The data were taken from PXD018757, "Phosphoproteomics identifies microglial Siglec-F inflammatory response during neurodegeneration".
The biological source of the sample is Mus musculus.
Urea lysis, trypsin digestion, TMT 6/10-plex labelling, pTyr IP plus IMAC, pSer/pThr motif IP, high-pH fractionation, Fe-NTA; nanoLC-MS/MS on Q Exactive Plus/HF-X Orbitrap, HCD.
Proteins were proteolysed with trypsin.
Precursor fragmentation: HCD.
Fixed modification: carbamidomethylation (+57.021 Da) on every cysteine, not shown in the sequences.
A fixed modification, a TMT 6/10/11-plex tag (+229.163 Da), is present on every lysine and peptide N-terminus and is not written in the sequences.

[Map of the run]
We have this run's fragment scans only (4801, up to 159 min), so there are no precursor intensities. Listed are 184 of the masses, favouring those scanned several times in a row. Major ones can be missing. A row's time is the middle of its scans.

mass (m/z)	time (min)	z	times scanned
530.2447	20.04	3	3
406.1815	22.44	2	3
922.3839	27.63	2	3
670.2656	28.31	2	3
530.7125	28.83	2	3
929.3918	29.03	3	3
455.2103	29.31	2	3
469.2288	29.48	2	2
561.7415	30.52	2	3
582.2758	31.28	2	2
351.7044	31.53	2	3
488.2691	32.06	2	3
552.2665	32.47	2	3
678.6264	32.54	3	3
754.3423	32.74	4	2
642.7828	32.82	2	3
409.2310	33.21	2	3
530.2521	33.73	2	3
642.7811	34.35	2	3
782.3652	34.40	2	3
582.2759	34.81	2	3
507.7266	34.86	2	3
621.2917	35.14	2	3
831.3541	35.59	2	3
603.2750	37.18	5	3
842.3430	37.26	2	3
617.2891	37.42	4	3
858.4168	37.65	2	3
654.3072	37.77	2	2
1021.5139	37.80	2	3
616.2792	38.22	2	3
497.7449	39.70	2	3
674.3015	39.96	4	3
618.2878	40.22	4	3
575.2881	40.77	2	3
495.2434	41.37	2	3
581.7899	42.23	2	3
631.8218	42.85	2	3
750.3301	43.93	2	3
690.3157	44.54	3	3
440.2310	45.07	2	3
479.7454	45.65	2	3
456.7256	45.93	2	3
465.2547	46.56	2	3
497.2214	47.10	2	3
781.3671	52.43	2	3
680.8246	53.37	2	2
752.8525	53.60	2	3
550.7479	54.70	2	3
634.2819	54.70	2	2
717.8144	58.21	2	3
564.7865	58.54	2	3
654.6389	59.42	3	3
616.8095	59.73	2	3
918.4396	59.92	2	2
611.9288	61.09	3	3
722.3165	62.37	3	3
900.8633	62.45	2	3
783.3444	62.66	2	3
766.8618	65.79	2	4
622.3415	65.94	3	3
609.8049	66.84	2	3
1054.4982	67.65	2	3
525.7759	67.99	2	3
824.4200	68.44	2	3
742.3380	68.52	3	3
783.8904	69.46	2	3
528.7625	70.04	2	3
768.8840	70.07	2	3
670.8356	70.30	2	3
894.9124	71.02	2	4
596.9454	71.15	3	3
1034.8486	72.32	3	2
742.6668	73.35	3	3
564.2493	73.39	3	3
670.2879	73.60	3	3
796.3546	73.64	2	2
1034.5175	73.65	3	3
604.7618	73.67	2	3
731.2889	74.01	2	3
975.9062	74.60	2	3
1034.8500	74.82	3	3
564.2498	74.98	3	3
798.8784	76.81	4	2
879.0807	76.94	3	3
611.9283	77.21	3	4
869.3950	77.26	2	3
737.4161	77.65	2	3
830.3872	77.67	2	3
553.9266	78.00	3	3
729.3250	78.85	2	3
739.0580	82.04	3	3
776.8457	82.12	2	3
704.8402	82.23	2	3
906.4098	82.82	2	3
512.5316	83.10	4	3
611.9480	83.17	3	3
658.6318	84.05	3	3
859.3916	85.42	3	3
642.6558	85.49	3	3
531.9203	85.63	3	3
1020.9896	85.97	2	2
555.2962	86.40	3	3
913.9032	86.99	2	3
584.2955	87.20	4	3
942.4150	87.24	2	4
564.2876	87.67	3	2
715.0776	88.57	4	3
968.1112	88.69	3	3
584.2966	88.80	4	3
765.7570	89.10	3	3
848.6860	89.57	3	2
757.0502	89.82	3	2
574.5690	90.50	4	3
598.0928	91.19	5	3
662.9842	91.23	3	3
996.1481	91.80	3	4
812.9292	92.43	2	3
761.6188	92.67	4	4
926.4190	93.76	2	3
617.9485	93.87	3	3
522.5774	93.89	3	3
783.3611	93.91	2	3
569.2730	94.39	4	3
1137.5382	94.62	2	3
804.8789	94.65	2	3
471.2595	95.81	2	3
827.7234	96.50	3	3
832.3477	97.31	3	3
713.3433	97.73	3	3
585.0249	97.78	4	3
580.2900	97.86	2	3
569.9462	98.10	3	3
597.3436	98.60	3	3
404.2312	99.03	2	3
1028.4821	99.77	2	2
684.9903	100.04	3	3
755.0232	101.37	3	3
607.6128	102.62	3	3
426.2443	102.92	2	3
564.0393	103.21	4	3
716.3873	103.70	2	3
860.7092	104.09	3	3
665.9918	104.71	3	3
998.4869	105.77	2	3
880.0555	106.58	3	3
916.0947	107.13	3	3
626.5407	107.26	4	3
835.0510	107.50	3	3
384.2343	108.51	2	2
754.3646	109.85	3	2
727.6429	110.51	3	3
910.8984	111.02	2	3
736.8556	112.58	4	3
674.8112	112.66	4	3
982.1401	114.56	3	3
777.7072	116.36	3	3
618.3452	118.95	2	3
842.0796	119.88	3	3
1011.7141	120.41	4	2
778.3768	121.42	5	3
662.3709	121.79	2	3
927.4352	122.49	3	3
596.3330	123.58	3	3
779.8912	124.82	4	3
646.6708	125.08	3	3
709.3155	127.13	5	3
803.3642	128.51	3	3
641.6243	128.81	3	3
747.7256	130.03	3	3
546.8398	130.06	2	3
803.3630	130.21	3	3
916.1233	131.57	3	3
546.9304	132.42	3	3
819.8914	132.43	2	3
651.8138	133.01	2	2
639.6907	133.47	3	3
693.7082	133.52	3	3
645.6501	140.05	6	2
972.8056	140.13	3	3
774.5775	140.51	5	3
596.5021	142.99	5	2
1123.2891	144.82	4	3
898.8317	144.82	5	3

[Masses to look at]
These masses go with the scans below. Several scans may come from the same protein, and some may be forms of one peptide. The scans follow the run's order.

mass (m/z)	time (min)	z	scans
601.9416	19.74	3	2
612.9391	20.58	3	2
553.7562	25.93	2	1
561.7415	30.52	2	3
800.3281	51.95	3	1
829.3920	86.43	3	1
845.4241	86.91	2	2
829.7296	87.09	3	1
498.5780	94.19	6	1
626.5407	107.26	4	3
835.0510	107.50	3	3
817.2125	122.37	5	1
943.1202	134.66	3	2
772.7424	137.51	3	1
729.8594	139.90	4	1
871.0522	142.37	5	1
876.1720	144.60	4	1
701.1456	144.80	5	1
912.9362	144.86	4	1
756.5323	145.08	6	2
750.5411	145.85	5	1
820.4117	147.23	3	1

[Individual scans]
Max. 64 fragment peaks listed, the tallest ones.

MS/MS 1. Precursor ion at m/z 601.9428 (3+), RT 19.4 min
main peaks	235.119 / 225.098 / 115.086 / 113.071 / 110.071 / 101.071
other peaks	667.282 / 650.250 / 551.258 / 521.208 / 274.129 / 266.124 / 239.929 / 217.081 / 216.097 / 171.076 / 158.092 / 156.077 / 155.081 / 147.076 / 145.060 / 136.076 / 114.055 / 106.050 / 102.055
Interpretation: no peptide assigned

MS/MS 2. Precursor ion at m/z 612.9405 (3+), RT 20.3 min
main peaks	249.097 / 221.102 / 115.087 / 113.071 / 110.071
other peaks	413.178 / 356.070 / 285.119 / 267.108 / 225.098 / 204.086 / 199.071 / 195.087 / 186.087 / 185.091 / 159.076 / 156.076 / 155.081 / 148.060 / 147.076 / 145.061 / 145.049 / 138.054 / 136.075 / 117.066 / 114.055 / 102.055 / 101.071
Interpretation: unidentified

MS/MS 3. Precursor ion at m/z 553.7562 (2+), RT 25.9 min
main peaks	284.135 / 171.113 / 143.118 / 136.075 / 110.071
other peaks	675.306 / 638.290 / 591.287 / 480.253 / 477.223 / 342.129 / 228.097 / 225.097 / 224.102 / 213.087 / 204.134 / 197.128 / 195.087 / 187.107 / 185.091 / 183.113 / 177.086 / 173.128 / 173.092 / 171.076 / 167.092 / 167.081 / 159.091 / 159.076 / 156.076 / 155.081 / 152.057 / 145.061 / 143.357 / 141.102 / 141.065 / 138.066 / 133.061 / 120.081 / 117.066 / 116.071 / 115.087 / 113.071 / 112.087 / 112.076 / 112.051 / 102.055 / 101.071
Interpretation: no confident match

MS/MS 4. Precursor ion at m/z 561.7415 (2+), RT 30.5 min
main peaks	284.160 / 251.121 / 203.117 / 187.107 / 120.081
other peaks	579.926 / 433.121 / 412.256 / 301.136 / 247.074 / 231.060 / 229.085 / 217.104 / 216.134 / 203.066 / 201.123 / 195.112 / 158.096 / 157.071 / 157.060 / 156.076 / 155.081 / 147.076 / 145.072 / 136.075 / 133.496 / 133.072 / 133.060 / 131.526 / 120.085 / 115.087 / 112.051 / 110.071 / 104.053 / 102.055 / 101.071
Interpretation: unknown

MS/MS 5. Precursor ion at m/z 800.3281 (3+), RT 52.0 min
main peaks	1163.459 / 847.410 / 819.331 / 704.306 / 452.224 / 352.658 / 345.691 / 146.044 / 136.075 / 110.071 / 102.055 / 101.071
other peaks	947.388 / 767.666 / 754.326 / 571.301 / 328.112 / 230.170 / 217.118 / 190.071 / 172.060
Interpretation: SQGS[Phospho]FEYQDTQDHDYGGR
Confidence: 50%
Next best: S[Phospho]QGSFEYQDTQDHDYGGR, probability 40%
The peaks do not settle the modification site.
Peak assignments (top candidate): y4 452.224 | y6 704.306 | y6(2+) 352.658 | y7 819.331 | y8 947.388 | y10 1163.459 | b4-H3PO4 571.301 | b6-H3PO4 847.410 | parent-H3PO4(3+) 767.666 | immonium Q 101.071 | immonium E 102.055 | immonium H 110.071 | immonium Y 136.075 | cleaved tag 230.170

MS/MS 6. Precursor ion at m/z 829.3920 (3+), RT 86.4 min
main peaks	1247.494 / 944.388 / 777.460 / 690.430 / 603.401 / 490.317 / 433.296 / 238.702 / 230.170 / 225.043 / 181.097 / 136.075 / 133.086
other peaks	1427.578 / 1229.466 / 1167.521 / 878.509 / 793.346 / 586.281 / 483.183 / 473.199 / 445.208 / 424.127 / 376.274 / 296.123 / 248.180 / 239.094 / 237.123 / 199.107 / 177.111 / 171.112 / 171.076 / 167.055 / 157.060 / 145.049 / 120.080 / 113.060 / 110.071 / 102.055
Interpretation: Y[Phospho]LQDDTSDPTYTSSLGGK
Confidence: 99%
Next best: none
Peak assignments: y1 376.274 | y2 433.296 | y3 490.317 | y4 603.401 | y5 690.430 | y6 777.460 | y7 878.509 | b1 473.199 | b2 586.281 | b5 944.388 | b8 1247.494 | b10-H2O 1427.578 | a1 445.208 | int. LG 171.112 | int. PT-H2O 181.097 | int. PT 199.107 | immonium Y 136.075 | cleaved tag 230.170

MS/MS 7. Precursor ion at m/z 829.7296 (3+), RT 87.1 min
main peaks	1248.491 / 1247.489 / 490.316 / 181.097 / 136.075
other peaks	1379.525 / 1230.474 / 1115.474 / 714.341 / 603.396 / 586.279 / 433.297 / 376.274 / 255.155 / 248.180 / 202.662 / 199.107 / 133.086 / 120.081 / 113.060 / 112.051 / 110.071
Interpretation: Y[Phospho]LQDDTSDPTYTSSLGGK isolated at M+1
Confidence: 90%
Next best: none
Peak assignments: y1 376.274 | y2 433.297 | y3 490.316 | y4 603.396 | b2 586.279 | b3 714.341 | b8 1247.489 | b8-NH3 1230.474 | int. PT-H2O 181.097 | int. PT 199.107 | immonium Y 136.075 | b8 M+1 1248.491

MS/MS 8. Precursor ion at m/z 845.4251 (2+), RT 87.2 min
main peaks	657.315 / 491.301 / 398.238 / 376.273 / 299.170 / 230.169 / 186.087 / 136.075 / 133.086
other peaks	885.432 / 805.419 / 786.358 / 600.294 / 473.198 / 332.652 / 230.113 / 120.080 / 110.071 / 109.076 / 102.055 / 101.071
Interpretation: Y[Phospho]LAEVAAGDDK
Confidence: 99%
Next best: none
Peak assignments: y1 376.273 | y2 491.301 | y6 805.419 | b1 473.198 | b3 657.315 | b4 786.358 | b5 885.432 | int. VAAG 299.170 | immonium E 102.055 | immonium Y 136.075 | cleaved tag 230.169

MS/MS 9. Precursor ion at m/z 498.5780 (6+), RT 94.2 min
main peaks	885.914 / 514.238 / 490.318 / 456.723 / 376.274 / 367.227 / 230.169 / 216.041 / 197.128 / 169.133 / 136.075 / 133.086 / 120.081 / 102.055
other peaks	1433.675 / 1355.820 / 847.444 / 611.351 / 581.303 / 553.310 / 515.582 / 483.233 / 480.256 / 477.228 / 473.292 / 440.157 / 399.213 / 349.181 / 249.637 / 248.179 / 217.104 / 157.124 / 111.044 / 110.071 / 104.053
Interpretation: HMLGEDDYTRPPEPVY[Phospho]STVNK
Confidence: 75%
Next best: HMLGEDDYTRPPEPVYS[Phospho]TVNK, probability 15%; HMLGEDDYTRPPEPVYST[Phospho]VNK, probability 5%
The peaks do not settle the modification site.
Peak assignments (top candidate): y1 376.274 | y2 490.318 | b1 367.227 | b2(2+) 249.637 | b3 611.351 | b5(2+) 399.213 | b6(2+) 456.723 | b7(2+) 514.238 | b10(3+) 483.233 | b11(3+) 515.582 | b13(2+) 885.914 | y2-NH3 473.292 | b2-H2O 480.256 | int. PV-CO 169.133 | int. PV 197.128 | int. PVY[Phospho] 440.157 | immonium E 102.055 | immonium M 104.053 | immonium H 110.071 | immonium Y 136.075 | immonium Y(ph) 216.041 | cleaved tag 230.169

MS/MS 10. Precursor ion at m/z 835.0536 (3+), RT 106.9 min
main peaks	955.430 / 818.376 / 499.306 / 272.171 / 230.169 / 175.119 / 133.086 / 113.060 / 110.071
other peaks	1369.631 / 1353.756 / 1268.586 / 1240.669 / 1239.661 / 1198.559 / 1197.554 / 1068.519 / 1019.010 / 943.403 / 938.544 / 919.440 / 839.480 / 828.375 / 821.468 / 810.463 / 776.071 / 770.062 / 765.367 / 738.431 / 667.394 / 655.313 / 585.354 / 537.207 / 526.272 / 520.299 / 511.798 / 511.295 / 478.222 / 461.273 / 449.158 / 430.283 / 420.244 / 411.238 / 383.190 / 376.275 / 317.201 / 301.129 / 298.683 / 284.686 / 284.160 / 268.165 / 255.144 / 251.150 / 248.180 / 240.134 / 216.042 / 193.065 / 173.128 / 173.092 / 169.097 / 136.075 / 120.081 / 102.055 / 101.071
Interpretation: SLS[Phospho]PAATVTAELHYEQGS[Phospho]PR
Confidence: 99%
Next best: none
Peak assignments: y1 175.119 | y2 272.171 | b1 317.201 | b2 430.283 | b5 765.367 | y2-NH3 255.144 | y5-H3PO4 526.272 | y6-H3PO4 655.313 | y7-H3PO4 818.376 | y8-H3PO4 955.430 | y8-H3PO4(2+) 478.222 | y9-H3PO4 1068.519 | y10-H3PO4 1197.554 | y11-H3PO4 1268.586 | b3-H3PO4 499.306 | b5-H3PO4 667.394 | b6-H3PO4 738.431 | b7-H3PO4 839.480 | b7-H2O 919.440 | b8-H3PO4 938.544 | int. PA 169.097 | int. AT 173.092 | int. PAA 240.134 | int. LH 251.150 | int. HY 301.129 | immonium Q 101.071 | immonium E 102.055 | immonium H 110.071 | immonium Y 136.075 | cleaved tag 230.169

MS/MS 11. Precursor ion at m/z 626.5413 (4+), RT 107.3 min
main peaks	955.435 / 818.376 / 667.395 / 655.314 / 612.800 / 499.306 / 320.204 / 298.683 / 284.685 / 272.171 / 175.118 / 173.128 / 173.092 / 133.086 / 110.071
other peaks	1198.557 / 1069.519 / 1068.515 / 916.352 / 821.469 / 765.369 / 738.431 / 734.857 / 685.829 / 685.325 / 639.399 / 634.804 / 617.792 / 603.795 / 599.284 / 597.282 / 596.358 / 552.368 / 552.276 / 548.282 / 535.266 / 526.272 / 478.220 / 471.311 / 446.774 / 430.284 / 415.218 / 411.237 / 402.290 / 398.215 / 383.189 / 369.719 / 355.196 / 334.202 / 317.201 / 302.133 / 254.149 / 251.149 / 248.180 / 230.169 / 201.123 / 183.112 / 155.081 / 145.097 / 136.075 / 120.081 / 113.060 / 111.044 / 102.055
The same neutral mass as scan 10, at another charge and at about the same time. Recurring here: scan 10's b1, b2, b5, y1 and y2.
Interpretation: SLS[Phospho]PAATVTAELHYEQGS[Phospho]PR
Confidence: 99%
Next best: none
Peak assignments: y1 175.118 | y2 272.171 | y7 916.352 | b1 317.201 | b2 430.284 | b3 597.282 | b5 765.369 | y4-H3PO4 398.215 | y5-H3PO4 526.272 | y6-H3PO4 655.314 | y7-H3PO4 818.376 | y8-H3PO4 955.435 | y8-H3PO4(2+) 478.220 | y9-H3PO4 1068.515 | y10-H3PO4(2+) 599.284 | y11-H3PO4(2+) 634.804 | y12-H3PO4(2+) 685.325 | y13-H3PO4(2+) 734.857 | b3-H3PO4 499.306 | b4-H3PO4 596.358 | b5-H3PO4 667.395 | b6-H3PO4 738.431 | a2 402.290 | int. AT-CO 145.097 | int. AT-H2O 155.081 | int. AT 173.092 | int. TV-CO 173.128 | int. TV-H2O 183.112 | int. TV 201.123 | int. LH 251.149 | int. TAE 302.133 | int. TAEL 415.218 | immonium E 102.055 | immonium H 110.071 | immonium Y 136.075 | cleaved tag 230.169 | y9-H3PO4 M+1 1069.519

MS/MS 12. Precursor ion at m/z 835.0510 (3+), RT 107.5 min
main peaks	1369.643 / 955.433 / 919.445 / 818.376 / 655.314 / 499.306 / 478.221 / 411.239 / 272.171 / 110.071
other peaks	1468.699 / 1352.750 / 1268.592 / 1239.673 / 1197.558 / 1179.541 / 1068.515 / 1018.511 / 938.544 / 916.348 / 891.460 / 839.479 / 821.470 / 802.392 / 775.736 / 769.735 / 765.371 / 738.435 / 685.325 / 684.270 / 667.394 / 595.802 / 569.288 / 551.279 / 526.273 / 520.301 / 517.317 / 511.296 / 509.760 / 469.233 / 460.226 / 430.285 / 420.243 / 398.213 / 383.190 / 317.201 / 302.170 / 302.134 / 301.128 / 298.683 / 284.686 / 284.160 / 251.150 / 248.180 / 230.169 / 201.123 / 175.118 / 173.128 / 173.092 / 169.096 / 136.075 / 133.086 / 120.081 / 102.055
The same neutral mass as scan 11, in a different charge state and at about the same time. Shared peaks include scan 11's b1, b2, b5, y1, y2 and y7.
Interpretation: SLS[Phospho]PAATVTAELHYEQGS[Phospho]PR
Confidence: 99%
Next best: none
Peak assignments: y1 175.118 | y2 272.171 | y7 916.348 | b1 317.201 | b2 430.285 | b5 765.371 | y4-H3PO4 398.213 | y5-H3PO4 526.273 | y6-H3PO4 655.314 | y7-H3PO4 818.376 | y8-H3PO4 955.433 | y8-H3PO4(2+) 478.221 | y9-H3PO4 1068.515 | y10-H3PO4 1197.558 | y11-H3PO4 1268.592 | y12-H3PO4 1369.643 | y12-H3PO4(2+) 685.325 | y13-H3PO4 1468.699 | b3-H3PO4 499.306 | b5-H3PO4 667.394 | b6-H3PO4 738.435 | b7-H3PO4 839.479 | b7-H2O 919.445 | b8-H3PO4 938.544 | b8-H2O 1018.511 | b11-H3PO4 1239.673 | b12-H3PO4 1352.750 | b15-H3PO4(2+) 891.460 | a3 569.288 | parent-H3PO4(3+) 802.392 | int. PA 169.096 | int. AT 173.092 | int. TV-CO 173.128 | int. TV 201.123 | int. LH 251.150 | int. TVT-H2O 284.160 | int. HY 301.128 | int. TAE 302.134 | int. TVT 302.170 | immonium E 102.055 | immonium H 110.071 | immonium Y 136.075 | cleaved tag 230.169

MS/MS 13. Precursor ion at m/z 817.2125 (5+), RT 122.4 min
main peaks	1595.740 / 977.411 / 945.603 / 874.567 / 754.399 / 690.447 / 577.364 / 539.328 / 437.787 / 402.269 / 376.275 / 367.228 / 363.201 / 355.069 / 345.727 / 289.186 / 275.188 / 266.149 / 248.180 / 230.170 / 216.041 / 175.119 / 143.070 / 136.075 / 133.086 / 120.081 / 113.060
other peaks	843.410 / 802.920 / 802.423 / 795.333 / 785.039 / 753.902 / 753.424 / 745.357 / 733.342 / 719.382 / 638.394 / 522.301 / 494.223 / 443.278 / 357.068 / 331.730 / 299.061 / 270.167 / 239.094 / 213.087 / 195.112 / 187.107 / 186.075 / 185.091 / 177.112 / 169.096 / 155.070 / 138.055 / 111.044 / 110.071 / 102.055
Interpretation: HPLILAAPPPDS[Phospho]PAAEDVYDVPPPAPDLYDVPPGLR isolated at M+1
Confidence: 50%
Next best: HPLILAAPPPDSPAAEDVY[Phospho]DVPPPAPDLYDVPPGLR isolated at M+1, probability 35%; HPLILAAPPPDSPAAEDVYDVPPPAPDLY[Phospho]DVPPGLR isolated at M+1, probability 10%
The peaks do not settle the modification site.
Peak assignments (top candidate): y1 175.119 | y5 539.328 | y5(2+) 270.167 | y6 638.394 | y7 753.424 | y14(2+) 753.902 | y15(2+) 802.423 | b1 367.228 | b3 577.364 | b3(2+) 289.186 | b4 690.447 | b4(2+) 345.727 | b5(2+) 402.269 | b6 874.567 | b6(2+) 437.787 | b7 945.603 | y5-NH3 522.301 | y30-NH3(2+) 1595.740 | int. AP 169.096 | int. PD-CO 185.091 | int. PP 195.112 | int. PD 213.087 | int. APP 266.149 | int. APPP 363.201 | immonium E 102.055 | immonium H 110.071 | immonium Y 136.075 | cleaved tag 230.170 | y14(2+) M+1 754.399 | y15(2+) M+1 802.920

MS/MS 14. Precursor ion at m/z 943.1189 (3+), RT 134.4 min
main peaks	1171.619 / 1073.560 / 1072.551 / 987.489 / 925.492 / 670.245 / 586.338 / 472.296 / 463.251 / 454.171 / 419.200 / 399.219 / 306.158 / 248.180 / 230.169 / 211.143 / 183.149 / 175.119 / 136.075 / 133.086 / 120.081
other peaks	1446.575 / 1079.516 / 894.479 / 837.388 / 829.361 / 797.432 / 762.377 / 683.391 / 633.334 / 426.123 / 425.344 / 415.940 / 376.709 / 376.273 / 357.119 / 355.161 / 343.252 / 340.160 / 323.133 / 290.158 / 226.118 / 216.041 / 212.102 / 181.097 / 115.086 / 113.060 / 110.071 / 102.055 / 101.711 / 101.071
Interpretation: IENPNQFVPLY[Phospho]TDPQEVLDMR
Confidence: 95%
Next best: IENPNQFVPLYT[Phospho]DPQEVLDMR, probability 5%
The peaks do not settle the modification site.
Peak assignments (top candidate): y1 175.119 | y2 306.158 | y5 633.334 | y6 762.377 | y8 987.489 | y11 1446.575 | b1 343.252 | b2 472.296 | b3 586.338 | b4 683.391 | b5 797.432 | b6 925.492 | b7 1072.551 | b8 1171.619 | int. PL-CO 183.149 | int. PL 211.143 | int. NP 212.102 | int. PQ 226.118 | int. PNQ 340.160 | int. PQE 355.161 | int. LY[Phospho] 357.119 | int. PLY[Phospho] 454.171 | int. PLY[Phospho]TD 670.245 | immonium Q 101.071 | immonium E 102.055 | immonium F 120.081 | immonium Y 136.075 | immonium Y(ph) 216.041 | cleaved tag 230.169

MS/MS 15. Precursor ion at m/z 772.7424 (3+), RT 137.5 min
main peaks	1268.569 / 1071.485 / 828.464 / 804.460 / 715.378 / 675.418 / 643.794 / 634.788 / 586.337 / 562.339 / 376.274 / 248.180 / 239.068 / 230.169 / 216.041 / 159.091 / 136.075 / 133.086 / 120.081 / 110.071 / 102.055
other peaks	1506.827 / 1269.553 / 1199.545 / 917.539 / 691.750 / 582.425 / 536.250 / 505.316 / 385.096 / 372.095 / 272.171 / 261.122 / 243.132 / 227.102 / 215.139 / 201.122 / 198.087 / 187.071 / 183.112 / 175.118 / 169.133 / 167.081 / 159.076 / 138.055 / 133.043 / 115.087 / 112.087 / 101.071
Interpretation: QVEELY[Phospho]QSLLELGEK
Confidence: 99%
Next best: none
Peak assignments: y1 376.274 | y2 505.316 | y3 562.339 | y4 675.418 | y5 804.460 | y6 917.539 | b3 586.337 | b4 715.378 | b5 828.464 | b6 1071.485 | b7 1199.545 | b8-H2O 1268.569 | b8-NH3 1269.553 | int. GE-CO 159.076 | int. SL-H2O 183.112 | int. GE 187.071 | int. SL 201.122 | int. EL-CO 215.139 | int. EL 243.132 | int. Y[Phospho]Q 372.095 | immonium Q 101.071 | immonium E 102.055 | immonium Y 136.075 | immonium Y(ph) 216.041 | cleaved tag 230.169

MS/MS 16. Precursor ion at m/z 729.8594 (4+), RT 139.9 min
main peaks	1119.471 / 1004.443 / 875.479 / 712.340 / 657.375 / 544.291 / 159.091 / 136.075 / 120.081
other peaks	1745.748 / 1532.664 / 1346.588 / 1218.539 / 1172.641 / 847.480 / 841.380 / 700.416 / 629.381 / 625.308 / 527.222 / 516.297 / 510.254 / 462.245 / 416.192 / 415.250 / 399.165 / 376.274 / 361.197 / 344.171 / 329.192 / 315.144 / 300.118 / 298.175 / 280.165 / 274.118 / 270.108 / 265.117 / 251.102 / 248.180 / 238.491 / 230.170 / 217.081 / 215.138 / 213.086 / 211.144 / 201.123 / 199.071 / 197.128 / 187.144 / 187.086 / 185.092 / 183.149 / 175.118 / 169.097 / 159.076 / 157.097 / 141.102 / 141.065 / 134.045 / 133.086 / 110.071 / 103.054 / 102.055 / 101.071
Interpretation: GQELAFPLSPDWQVDYESYTWR
Confidence: 90%
Next best: none
Peak assignments: y1 175.118 | y2 361.197 | y3 462.245 | y4 625.308 | y5 712.340 | y6 841.380 | y7 1004.443 | y8 1119.471 | y9 1218.539 | y10 1346.588 | y11 1532.664 | b2 415.250 | b3 544.291 | b4 657.375 | b6 875.479 | b9 1172.641 | y2-NH3 344.171 | a3 516.297 | a4 629.381 | a6 847.480 | int. SP-CO 157.097 | int. PL-CO 183.149 | int. SP 185.092 | int. ES-H2O 199.071 | int. LS 201.123 | int. PL 211.144 | int. PD 213.086 | int. ES 217.081 | int. SY 251.102 | int. YT 265.117 | int. PLS-H2O 280.165 | int. PLS 298.175 | int. SPD 300.118 | int. WQ 315.144 | int. PDW 399.165 | int. PLSPD 510.254 | int. PDWQ 527.222 | immonium Q 101.071 | immonium E 102.055 | immonium F 120.081 | immonium Y 136.075 | immonium W 159.091 | cleaved tag 230.170

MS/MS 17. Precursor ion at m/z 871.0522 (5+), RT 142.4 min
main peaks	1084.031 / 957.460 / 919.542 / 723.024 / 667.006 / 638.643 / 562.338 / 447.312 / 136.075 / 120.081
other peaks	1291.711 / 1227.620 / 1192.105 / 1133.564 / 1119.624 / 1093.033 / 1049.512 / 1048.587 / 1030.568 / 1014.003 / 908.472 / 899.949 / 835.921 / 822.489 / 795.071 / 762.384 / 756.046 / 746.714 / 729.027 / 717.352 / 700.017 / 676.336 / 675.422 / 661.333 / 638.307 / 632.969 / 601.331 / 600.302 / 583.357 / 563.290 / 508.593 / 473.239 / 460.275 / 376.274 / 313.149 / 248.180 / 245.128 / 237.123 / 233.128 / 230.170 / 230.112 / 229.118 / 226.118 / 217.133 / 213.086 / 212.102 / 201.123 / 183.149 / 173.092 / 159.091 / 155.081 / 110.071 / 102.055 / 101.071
Interpretation: VKVENHY[Phospho]DFQDIASVVALTQTYATAEPFIDAK
Confidence: 99%
Next best: none
Peak assignments: y1 376.274 | y2 447.312 | y3 562.338 | y4 675.422 | y5 822.489 | y6 919.542 | y6(2+) 460.275 | y7 1048.587 | y8 1119.624 | y10 1291.711 | b6(2+) 583.357 | b8(2+) 762.384 | b8(3+) 508.593 | b9(2+) 835.921 | b10(2+) 899.949 | b10(3+) 600.302 | b11(2+) 957.460 | b11(3+) 638.643 | b12(2+) 1014.003 | b12(3+) 676.336 | b13(2+) 1049.512 | b13(3+) 700.017 | b14(2+) 1093.033 | b14(3+) 729.027 | b16(2+) 1192.105 | b16(3+) 795.071 | b17(2+) 1227.620 | y7-H2O 1030.568 | b14-H2O(2+) 1084.031 | b15-H2O(2+) 1133.564 | int. AT-H2O 155.081 | int. AT 173.092 | int. VE-CO 201.123 | int. TQ-H2O 212.102 | int. PF-CO 217.133 | int. VE 229.118 | int. TQ 230.112 | int. PF 245.128 | int. PFID 473.239 | immonium Q 101.071 | immonium E 102.055 | immonium H 110.071 | immonium F 120.081 | immonium Y 136.075 | cleaved tag 230.170

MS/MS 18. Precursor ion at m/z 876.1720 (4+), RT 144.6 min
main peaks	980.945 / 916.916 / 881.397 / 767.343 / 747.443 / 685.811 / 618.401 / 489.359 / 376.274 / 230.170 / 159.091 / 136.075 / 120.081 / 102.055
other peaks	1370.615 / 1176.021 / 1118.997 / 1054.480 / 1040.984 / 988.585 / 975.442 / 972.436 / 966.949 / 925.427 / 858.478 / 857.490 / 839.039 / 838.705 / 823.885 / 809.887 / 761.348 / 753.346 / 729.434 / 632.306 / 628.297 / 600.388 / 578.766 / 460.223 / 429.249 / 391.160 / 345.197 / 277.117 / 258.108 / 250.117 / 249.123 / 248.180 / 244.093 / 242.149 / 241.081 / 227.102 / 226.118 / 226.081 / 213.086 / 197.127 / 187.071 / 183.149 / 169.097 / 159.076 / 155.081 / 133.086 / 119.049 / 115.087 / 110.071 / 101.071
Interpretation: DDSY[Phospho]RPIVDYIDAQFENYLQEELK
Confidence: 99%
Next best: none
Peak assignments: y1 376.274 | y2 489.359 | y3 618.401 | y4 747.443 | y6 988.585 | b1 345.197 | b2 460.223 | b7(2+) 578.766 | b8(2+) 628.297 | b9 1370.615 | b9(2+) 685.811 | b10(2+) 767.343 | b11(2+) 823.885 | b12(2+) 881.397 | b13(2+) 916.916 | b14(2+) 980.945 | b15(2+) 1054.480 | b16(2+) 1118.997 | b17(2+) 1176.021 | y3-H2O 600.388 | y4-H2O 729.434 | y5-H2O 857.490 | y5-NH3 858.478 | y5-H2O(2+) 429.249 | b14-NH3(2+) 972.436 | int. DA-CO 159.076 | int. DA 187.071 | int. EN-H2O 226.081 | int. LQ 242.149 | int. EN 244.093 | int. FE-CO 249.123 | int. QE 258.108 | int. FE 277.117 | int. FEN 391.160 | immonium Q 101.071 | immonium E 102.055 | immonium F 120.081 | immonium Y 136.075 | cleaved tag 230.170

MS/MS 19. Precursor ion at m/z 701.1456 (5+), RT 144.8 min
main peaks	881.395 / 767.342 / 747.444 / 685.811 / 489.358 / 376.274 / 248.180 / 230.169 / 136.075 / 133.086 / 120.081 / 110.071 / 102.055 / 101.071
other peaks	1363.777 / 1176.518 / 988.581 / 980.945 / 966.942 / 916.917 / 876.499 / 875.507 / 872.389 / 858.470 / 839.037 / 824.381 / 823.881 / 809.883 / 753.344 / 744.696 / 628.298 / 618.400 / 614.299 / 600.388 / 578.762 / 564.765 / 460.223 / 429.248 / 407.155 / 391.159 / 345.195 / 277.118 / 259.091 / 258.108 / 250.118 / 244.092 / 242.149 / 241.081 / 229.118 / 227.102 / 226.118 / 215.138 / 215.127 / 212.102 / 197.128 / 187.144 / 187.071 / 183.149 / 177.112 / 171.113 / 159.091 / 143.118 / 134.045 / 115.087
Same neutral mass as scan 18, in a different charge state and at about the same time. The peaks in common include scan 18's b12(2+), b13(2+), b14(2+), y1, y2, y3, y4 and y6.
Interpretation: DDSY[Phospho]RPIVDYIDAQFENYLQEELK
Confidence: 90%
Next best: none
Peak assignments: y1 376.274 | y2 489.358 | y3 618.400 | y4 747.444 | y5 875.507 | y6 988.581 | b1 345.195 | b2 460.223 | b7(2+) 578.762 | b8(2+) 628.298 | b9(2+) 685.811 | b10(2+) 767.342 | b11(2+) 823.881 | b12(2+) 881.395 | b13(2+) 916.917 | b14(2+) 980.945 | y3-H2O 600.388 | y5-NH3 858.470 | y5-H2O(2+) 429.248 | b12-H2O(2+) 872.389 | int. DA 187.071 | int. ID 229.118 | int. EE-H2O 241.081 | int. LQ 242.149 | int. EN 244.092 | int. QE 258.108 | int. EE 259.091 | int. FE 277.118 | int. FEN 391.159 | int. ENY 407.155 | immonium Q 101.071 | immonium E 102.055 | immonium F 120.081 | immonium Y 136.075 | cleaved tag 230.169 | b11(2+) M+1 824.381

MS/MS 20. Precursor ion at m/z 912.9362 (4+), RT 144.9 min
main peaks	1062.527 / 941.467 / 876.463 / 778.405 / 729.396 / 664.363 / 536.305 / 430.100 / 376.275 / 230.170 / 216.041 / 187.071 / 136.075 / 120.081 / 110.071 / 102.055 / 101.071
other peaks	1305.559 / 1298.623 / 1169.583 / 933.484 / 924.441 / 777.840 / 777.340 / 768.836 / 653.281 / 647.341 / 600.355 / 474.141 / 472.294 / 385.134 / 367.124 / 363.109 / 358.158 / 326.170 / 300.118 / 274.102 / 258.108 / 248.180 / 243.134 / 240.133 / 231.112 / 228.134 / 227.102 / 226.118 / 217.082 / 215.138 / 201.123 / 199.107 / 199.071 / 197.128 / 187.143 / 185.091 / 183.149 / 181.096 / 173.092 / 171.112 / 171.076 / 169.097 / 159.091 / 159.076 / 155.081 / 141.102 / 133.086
Interpretation: LEQEFGEY[Phospho]FTAIVQGDTLEDIYNQCK
Confidence: 99%
Next best: none
Peak assignments: y1 376.275 | y2 536.305 | y3 664.363 | y4 778.405 | y5 941.467 | y7 1169.583 | y8 1298.623 | b2 472.294 | b3 600.355 | b4 729.396 | b5 876.463 | b6 933.484 | b7 1062.527 | b8 1305.559 | y3-NH3 647.341 | y5-NH3 924.441 | int. TA-H2O 155.081 | int. GE-CO 159.076 | int. TA 173.092 | int. GE 187.071 | int. TL-CO 187.143 | int. TL-H2O 197.128 | int. DT-H2O 199.071 | int. TL 215.138 | int. DT 217.082 | int. VQ 228.134 | int. LE 243.134 | int. EQ 258.108 | int. GDT 274.102 | int. LED 358.158 | int. GEY[Phospho] 430.100 | immonium Q 101.071 | immonium E 102.055 | immonium F 120.081 | immonium Y 136.075 | immonium Y(ph) 216.041 | cleaved tag 230.170

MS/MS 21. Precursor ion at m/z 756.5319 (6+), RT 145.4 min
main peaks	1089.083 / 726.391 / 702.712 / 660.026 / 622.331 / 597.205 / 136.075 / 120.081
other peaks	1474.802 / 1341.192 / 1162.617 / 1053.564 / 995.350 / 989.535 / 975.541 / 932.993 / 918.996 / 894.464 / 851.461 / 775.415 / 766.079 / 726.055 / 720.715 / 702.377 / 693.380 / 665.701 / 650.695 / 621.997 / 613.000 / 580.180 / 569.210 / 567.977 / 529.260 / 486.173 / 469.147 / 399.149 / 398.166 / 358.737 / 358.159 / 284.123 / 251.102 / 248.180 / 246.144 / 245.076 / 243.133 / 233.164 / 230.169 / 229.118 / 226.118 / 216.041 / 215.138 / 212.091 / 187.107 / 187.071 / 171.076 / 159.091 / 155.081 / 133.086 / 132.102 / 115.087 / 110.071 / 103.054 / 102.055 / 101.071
Interpretation: KEPEERPTFEYLQAFLEDY[Phospho]FTSTEPQYQPGENL
Confidence: 45%
Next best: KEPEERPTFEYLQAFLEDYFTSTEPQY[Phospho]QPGENL, probability 40%; other, probability 15%
The peaks do not settle the modification site.
Peak assignments (top candidate): y1 132.102 | y2 246.144 | y5 529.260 | b2(2+) 358.737 | b10(2+) 851.461 | b10(3+) 567.977 | b11(2+) 932.993 | b11(3+) 622.331 | b12(2+) 989.535 | b12(3+) 660.026 | b13(2+) 1053.564 | b13(3+) 702.712 | b14(2+) 1089.083 | b14(3+) 726.391 | b15(2+) 1162.617 | b15(3+) 775.415 | b18(2+) 1341.192 | b18(3+) 894.464 | y2-NH3 229.118 | y3-NH3 358.159 | int. PG 155.081 | int. GE 187.071 | int. LE-CO 215.138 | int. PQ 226.118 | int. LE 243.133 | int. ED 245.076 | int. PGE 284.123 | int. PGEN 398.166 | immonium Q 101.071 | immonium E 102.055 | immonium F 120.081 | immonium Y 136.075 | immonium Y(ph) 216.041 | cleaved tag 230.169

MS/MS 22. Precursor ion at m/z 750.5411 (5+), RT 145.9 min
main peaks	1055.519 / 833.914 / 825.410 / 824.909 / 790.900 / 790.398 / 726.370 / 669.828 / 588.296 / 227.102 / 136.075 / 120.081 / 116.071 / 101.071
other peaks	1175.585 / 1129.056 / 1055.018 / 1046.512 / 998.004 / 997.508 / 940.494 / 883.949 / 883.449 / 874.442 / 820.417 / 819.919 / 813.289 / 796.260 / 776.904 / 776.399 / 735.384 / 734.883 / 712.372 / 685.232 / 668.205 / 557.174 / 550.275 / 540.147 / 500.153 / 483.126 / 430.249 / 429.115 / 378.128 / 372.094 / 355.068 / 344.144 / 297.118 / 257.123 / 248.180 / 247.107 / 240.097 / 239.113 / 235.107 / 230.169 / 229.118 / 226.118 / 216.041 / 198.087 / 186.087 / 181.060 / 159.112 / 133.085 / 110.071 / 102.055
Interpretation: AEERPTFDYLQSVLDDFYTATEGQY[Phospho]QQQP
Confidence: 45%
Next best: AEERPTFDYLQSVLDDFY[Phospho]TATEGQYQQQP, probability 40%
The peaks do not settle the modification site.
Peak assignments (top candidate): y1 116.071 | b2 430.249 | b8 1175.585 | b8(2+) 588.296 | b9(2+) 669.828 | b10(2+) 726.370 | b11(2+) 790.398 | b12(2+) 833.914 | b13(2+) 883.449 | b15(2+) 997.508 | b16(2+) 1055.018 | y2-H2O 226.118 | y2-NH3 227.102 | b12-H2O(2+) 824.909 | b13-H2O(2+) 874.442 | b16-NH3(2+) 1046.512 | int. GQ 186.087 | int. LD 229.118 | int. QQ 257.123 | int. LDD 344.144 | int. QY[Phospho] 372.094 | int. DDF 378.128 | int. GQY[Phospho] 429.115 | int. QY[Phospho]Q 500.153 | int. GQY[Phospho]Q 557.174 | immonium Q 101.071 | immonium E 102.055 | immonium F 120.081 | immonium Y 136.075 | immonium Y(ph) 216.041 | cleaved tag 230.169 | b11(2+) M+1 790.900 | b12-H2O(2+) M+1 825.410 | b13(2+) M+1 883.949 | b15(2+) M+1 998.004 | b16(2+) M+1 1055.519

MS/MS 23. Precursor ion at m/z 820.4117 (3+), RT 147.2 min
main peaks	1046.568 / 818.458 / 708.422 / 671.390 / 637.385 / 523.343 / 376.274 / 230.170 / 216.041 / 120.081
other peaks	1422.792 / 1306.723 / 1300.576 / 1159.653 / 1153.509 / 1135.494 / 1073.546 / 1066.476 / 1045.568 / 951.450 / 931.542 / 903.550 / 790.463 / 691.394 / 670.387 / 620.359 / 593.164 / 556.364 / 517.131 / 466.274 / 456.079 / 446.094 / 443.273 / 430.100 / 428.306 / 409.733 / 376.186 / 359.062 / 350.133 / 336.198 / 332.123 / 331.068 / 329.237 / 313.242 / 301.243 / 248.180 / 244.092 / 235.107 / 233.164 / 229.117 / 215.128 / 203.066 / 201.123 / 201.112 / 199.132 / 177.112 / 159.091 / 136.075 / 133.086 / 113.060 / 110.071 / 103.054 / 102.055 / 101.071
Interpretation: VVQDFIDIFSDY[Phospho]ANFK
Confidence: 99%
Next best: none
Peak assignments: y1 376.274 | y2 523.343 | y3 637.385 | y4 708.422 | y5 951.450 | y6 1066.476 | y7 1153.509 | y8 1300.576 | b1 329.237 | b2 428.306 | b3 556.364 | b4 671.390 | b5 818.458 | b6 931.542 | b7 1046.568 | b8 1159.653 | b9 1306.723 | y3-NH3 620.359 | y4-NH3 691.394 | y7-H2O 1135.494 | a1 301.243 | a5 790.463 | a6 903.550 | int. ID-CO 201.123 | int. SD 203.066 | int. ID 229.117 | int. FS 235.107 | int. QD 244.092 | int. DY[Phospho]-CO 331.068 | int. FSD-H2O 332.123 | int. FSD 350.133 | int. DY[Phospho] 359.062 | int. DFI 376.186 | int. DY[Phospho]A 430.100 | int. SDY[Phospho] 446.094 | int. SDY[Phospho]A 517.131 | int. FSDY[Phospho] 593.164 | immonium Q 101.071 | immonium F 120.081 | immonium Y 136.075 | immonium Y(ph) 216.041 | cleaved tag 230.170

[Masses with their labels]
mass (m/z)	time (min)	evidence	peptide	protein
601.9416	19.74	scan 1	unassigned	-
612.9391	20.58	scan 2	unassigned	-
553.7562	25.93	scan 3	unassigned	-
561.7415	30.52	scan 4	unassigned	-
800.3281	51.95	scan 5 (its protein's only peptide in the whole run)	SQGS[Phospho]FEYQDTQDHDYGGR (site uncertain)	Bsn (rests on one peptide)
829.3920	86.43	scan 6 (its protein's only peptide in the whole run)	Y[Phospho]LQDDTSDPTYTSSLGGK	Ephb1 (rests on one peptide)
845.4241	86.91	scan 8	Y[Phospho]LAEVAAGDDK	Ywhaz
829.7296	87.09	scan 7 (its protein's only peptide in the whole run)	Y[Phospho]LQDDTSDPTYTSSLGGK isolated at M+1	Ephb1 (rests on one peptide)
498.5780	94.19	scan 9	HMLGEDDYTRPPEPVY[Phospho]STVNK (site uncertain)	Dlg2
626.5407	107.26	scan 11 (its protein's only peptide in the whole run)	SLS[Phospho]PAATVTAELHYEQGS[Phospho]PR	C2cd2l (rests on one peptide)
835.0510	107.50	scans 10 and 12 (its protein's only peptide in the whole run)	SLS[Phospho]PAATVTAELHYEQGS[Phospho]PR	C2cd2l (rests on one peptide)
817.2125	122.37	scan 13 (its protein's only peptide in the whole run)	HPLILAAPPPDS[Phospho]PAAEDVYDVPPPAPDLYDVPPGLR isolated at M+1 (site uncertain)	Bcar1 (rests on one peptide)
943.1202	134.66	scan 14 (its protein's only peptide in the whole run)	IENPNQFVPLY[Phospho]TDPQEVLDMR (site uncertain)	Add2 (rests on one peptide)
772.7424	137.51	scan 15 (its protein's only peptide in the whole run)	QVEELY[Phospho]QSLLELGEK	Sptan1 (rests on one peptide)
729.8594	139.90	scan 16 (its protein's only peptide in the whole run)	GQELAFPLSPDWQVDYESYTWR	Eef1g (rests on one peptide)
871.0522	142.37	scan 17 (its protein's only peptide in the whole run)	VKVENHY[Phospho]DFQDIASVVALTQTYATAEPFIDAK	Syn2 (rests on one peptide)
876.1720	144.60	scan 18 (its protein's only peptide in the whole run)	DDSY[Phospho]RPIVDYIDAQFENYLQEELK	Septin8 (rests on one peptide)
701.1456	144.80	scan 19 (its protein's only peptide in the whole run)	DDSY[Phospho]RPIVDYIDAQFENYLQEELK	Septin8 (rests on one peptide)
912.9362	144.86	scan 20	LEQEFGEY[Phospho]FTAIVQGDTLEDIYNQCK	Dlg2
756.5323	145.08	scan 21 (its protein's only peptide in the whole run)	KEPEERPTFEYLQAFLEDY[Phospho]FTSTEPQYQPGENL (site uncertain)	Src (rests on one peptide)
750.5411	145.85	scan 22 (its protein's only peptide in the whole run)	AEERPTFDYLQSVLDDFYTATEGQY[Phospho]QQQP (site uncertain)	Lyn (rests on one peptide)
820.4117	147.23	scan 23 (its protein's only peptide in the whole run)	VVQDFIDIFSDY[Phospho]ANFK	Ptpre (rests on one peptide)

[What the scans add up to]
- Scans 9 and 20: 2 peptides of Disks large homolog 2 (Dlg2, Q91XM9). These scans cover residues 333-353 and 808-833 of its 852 residues.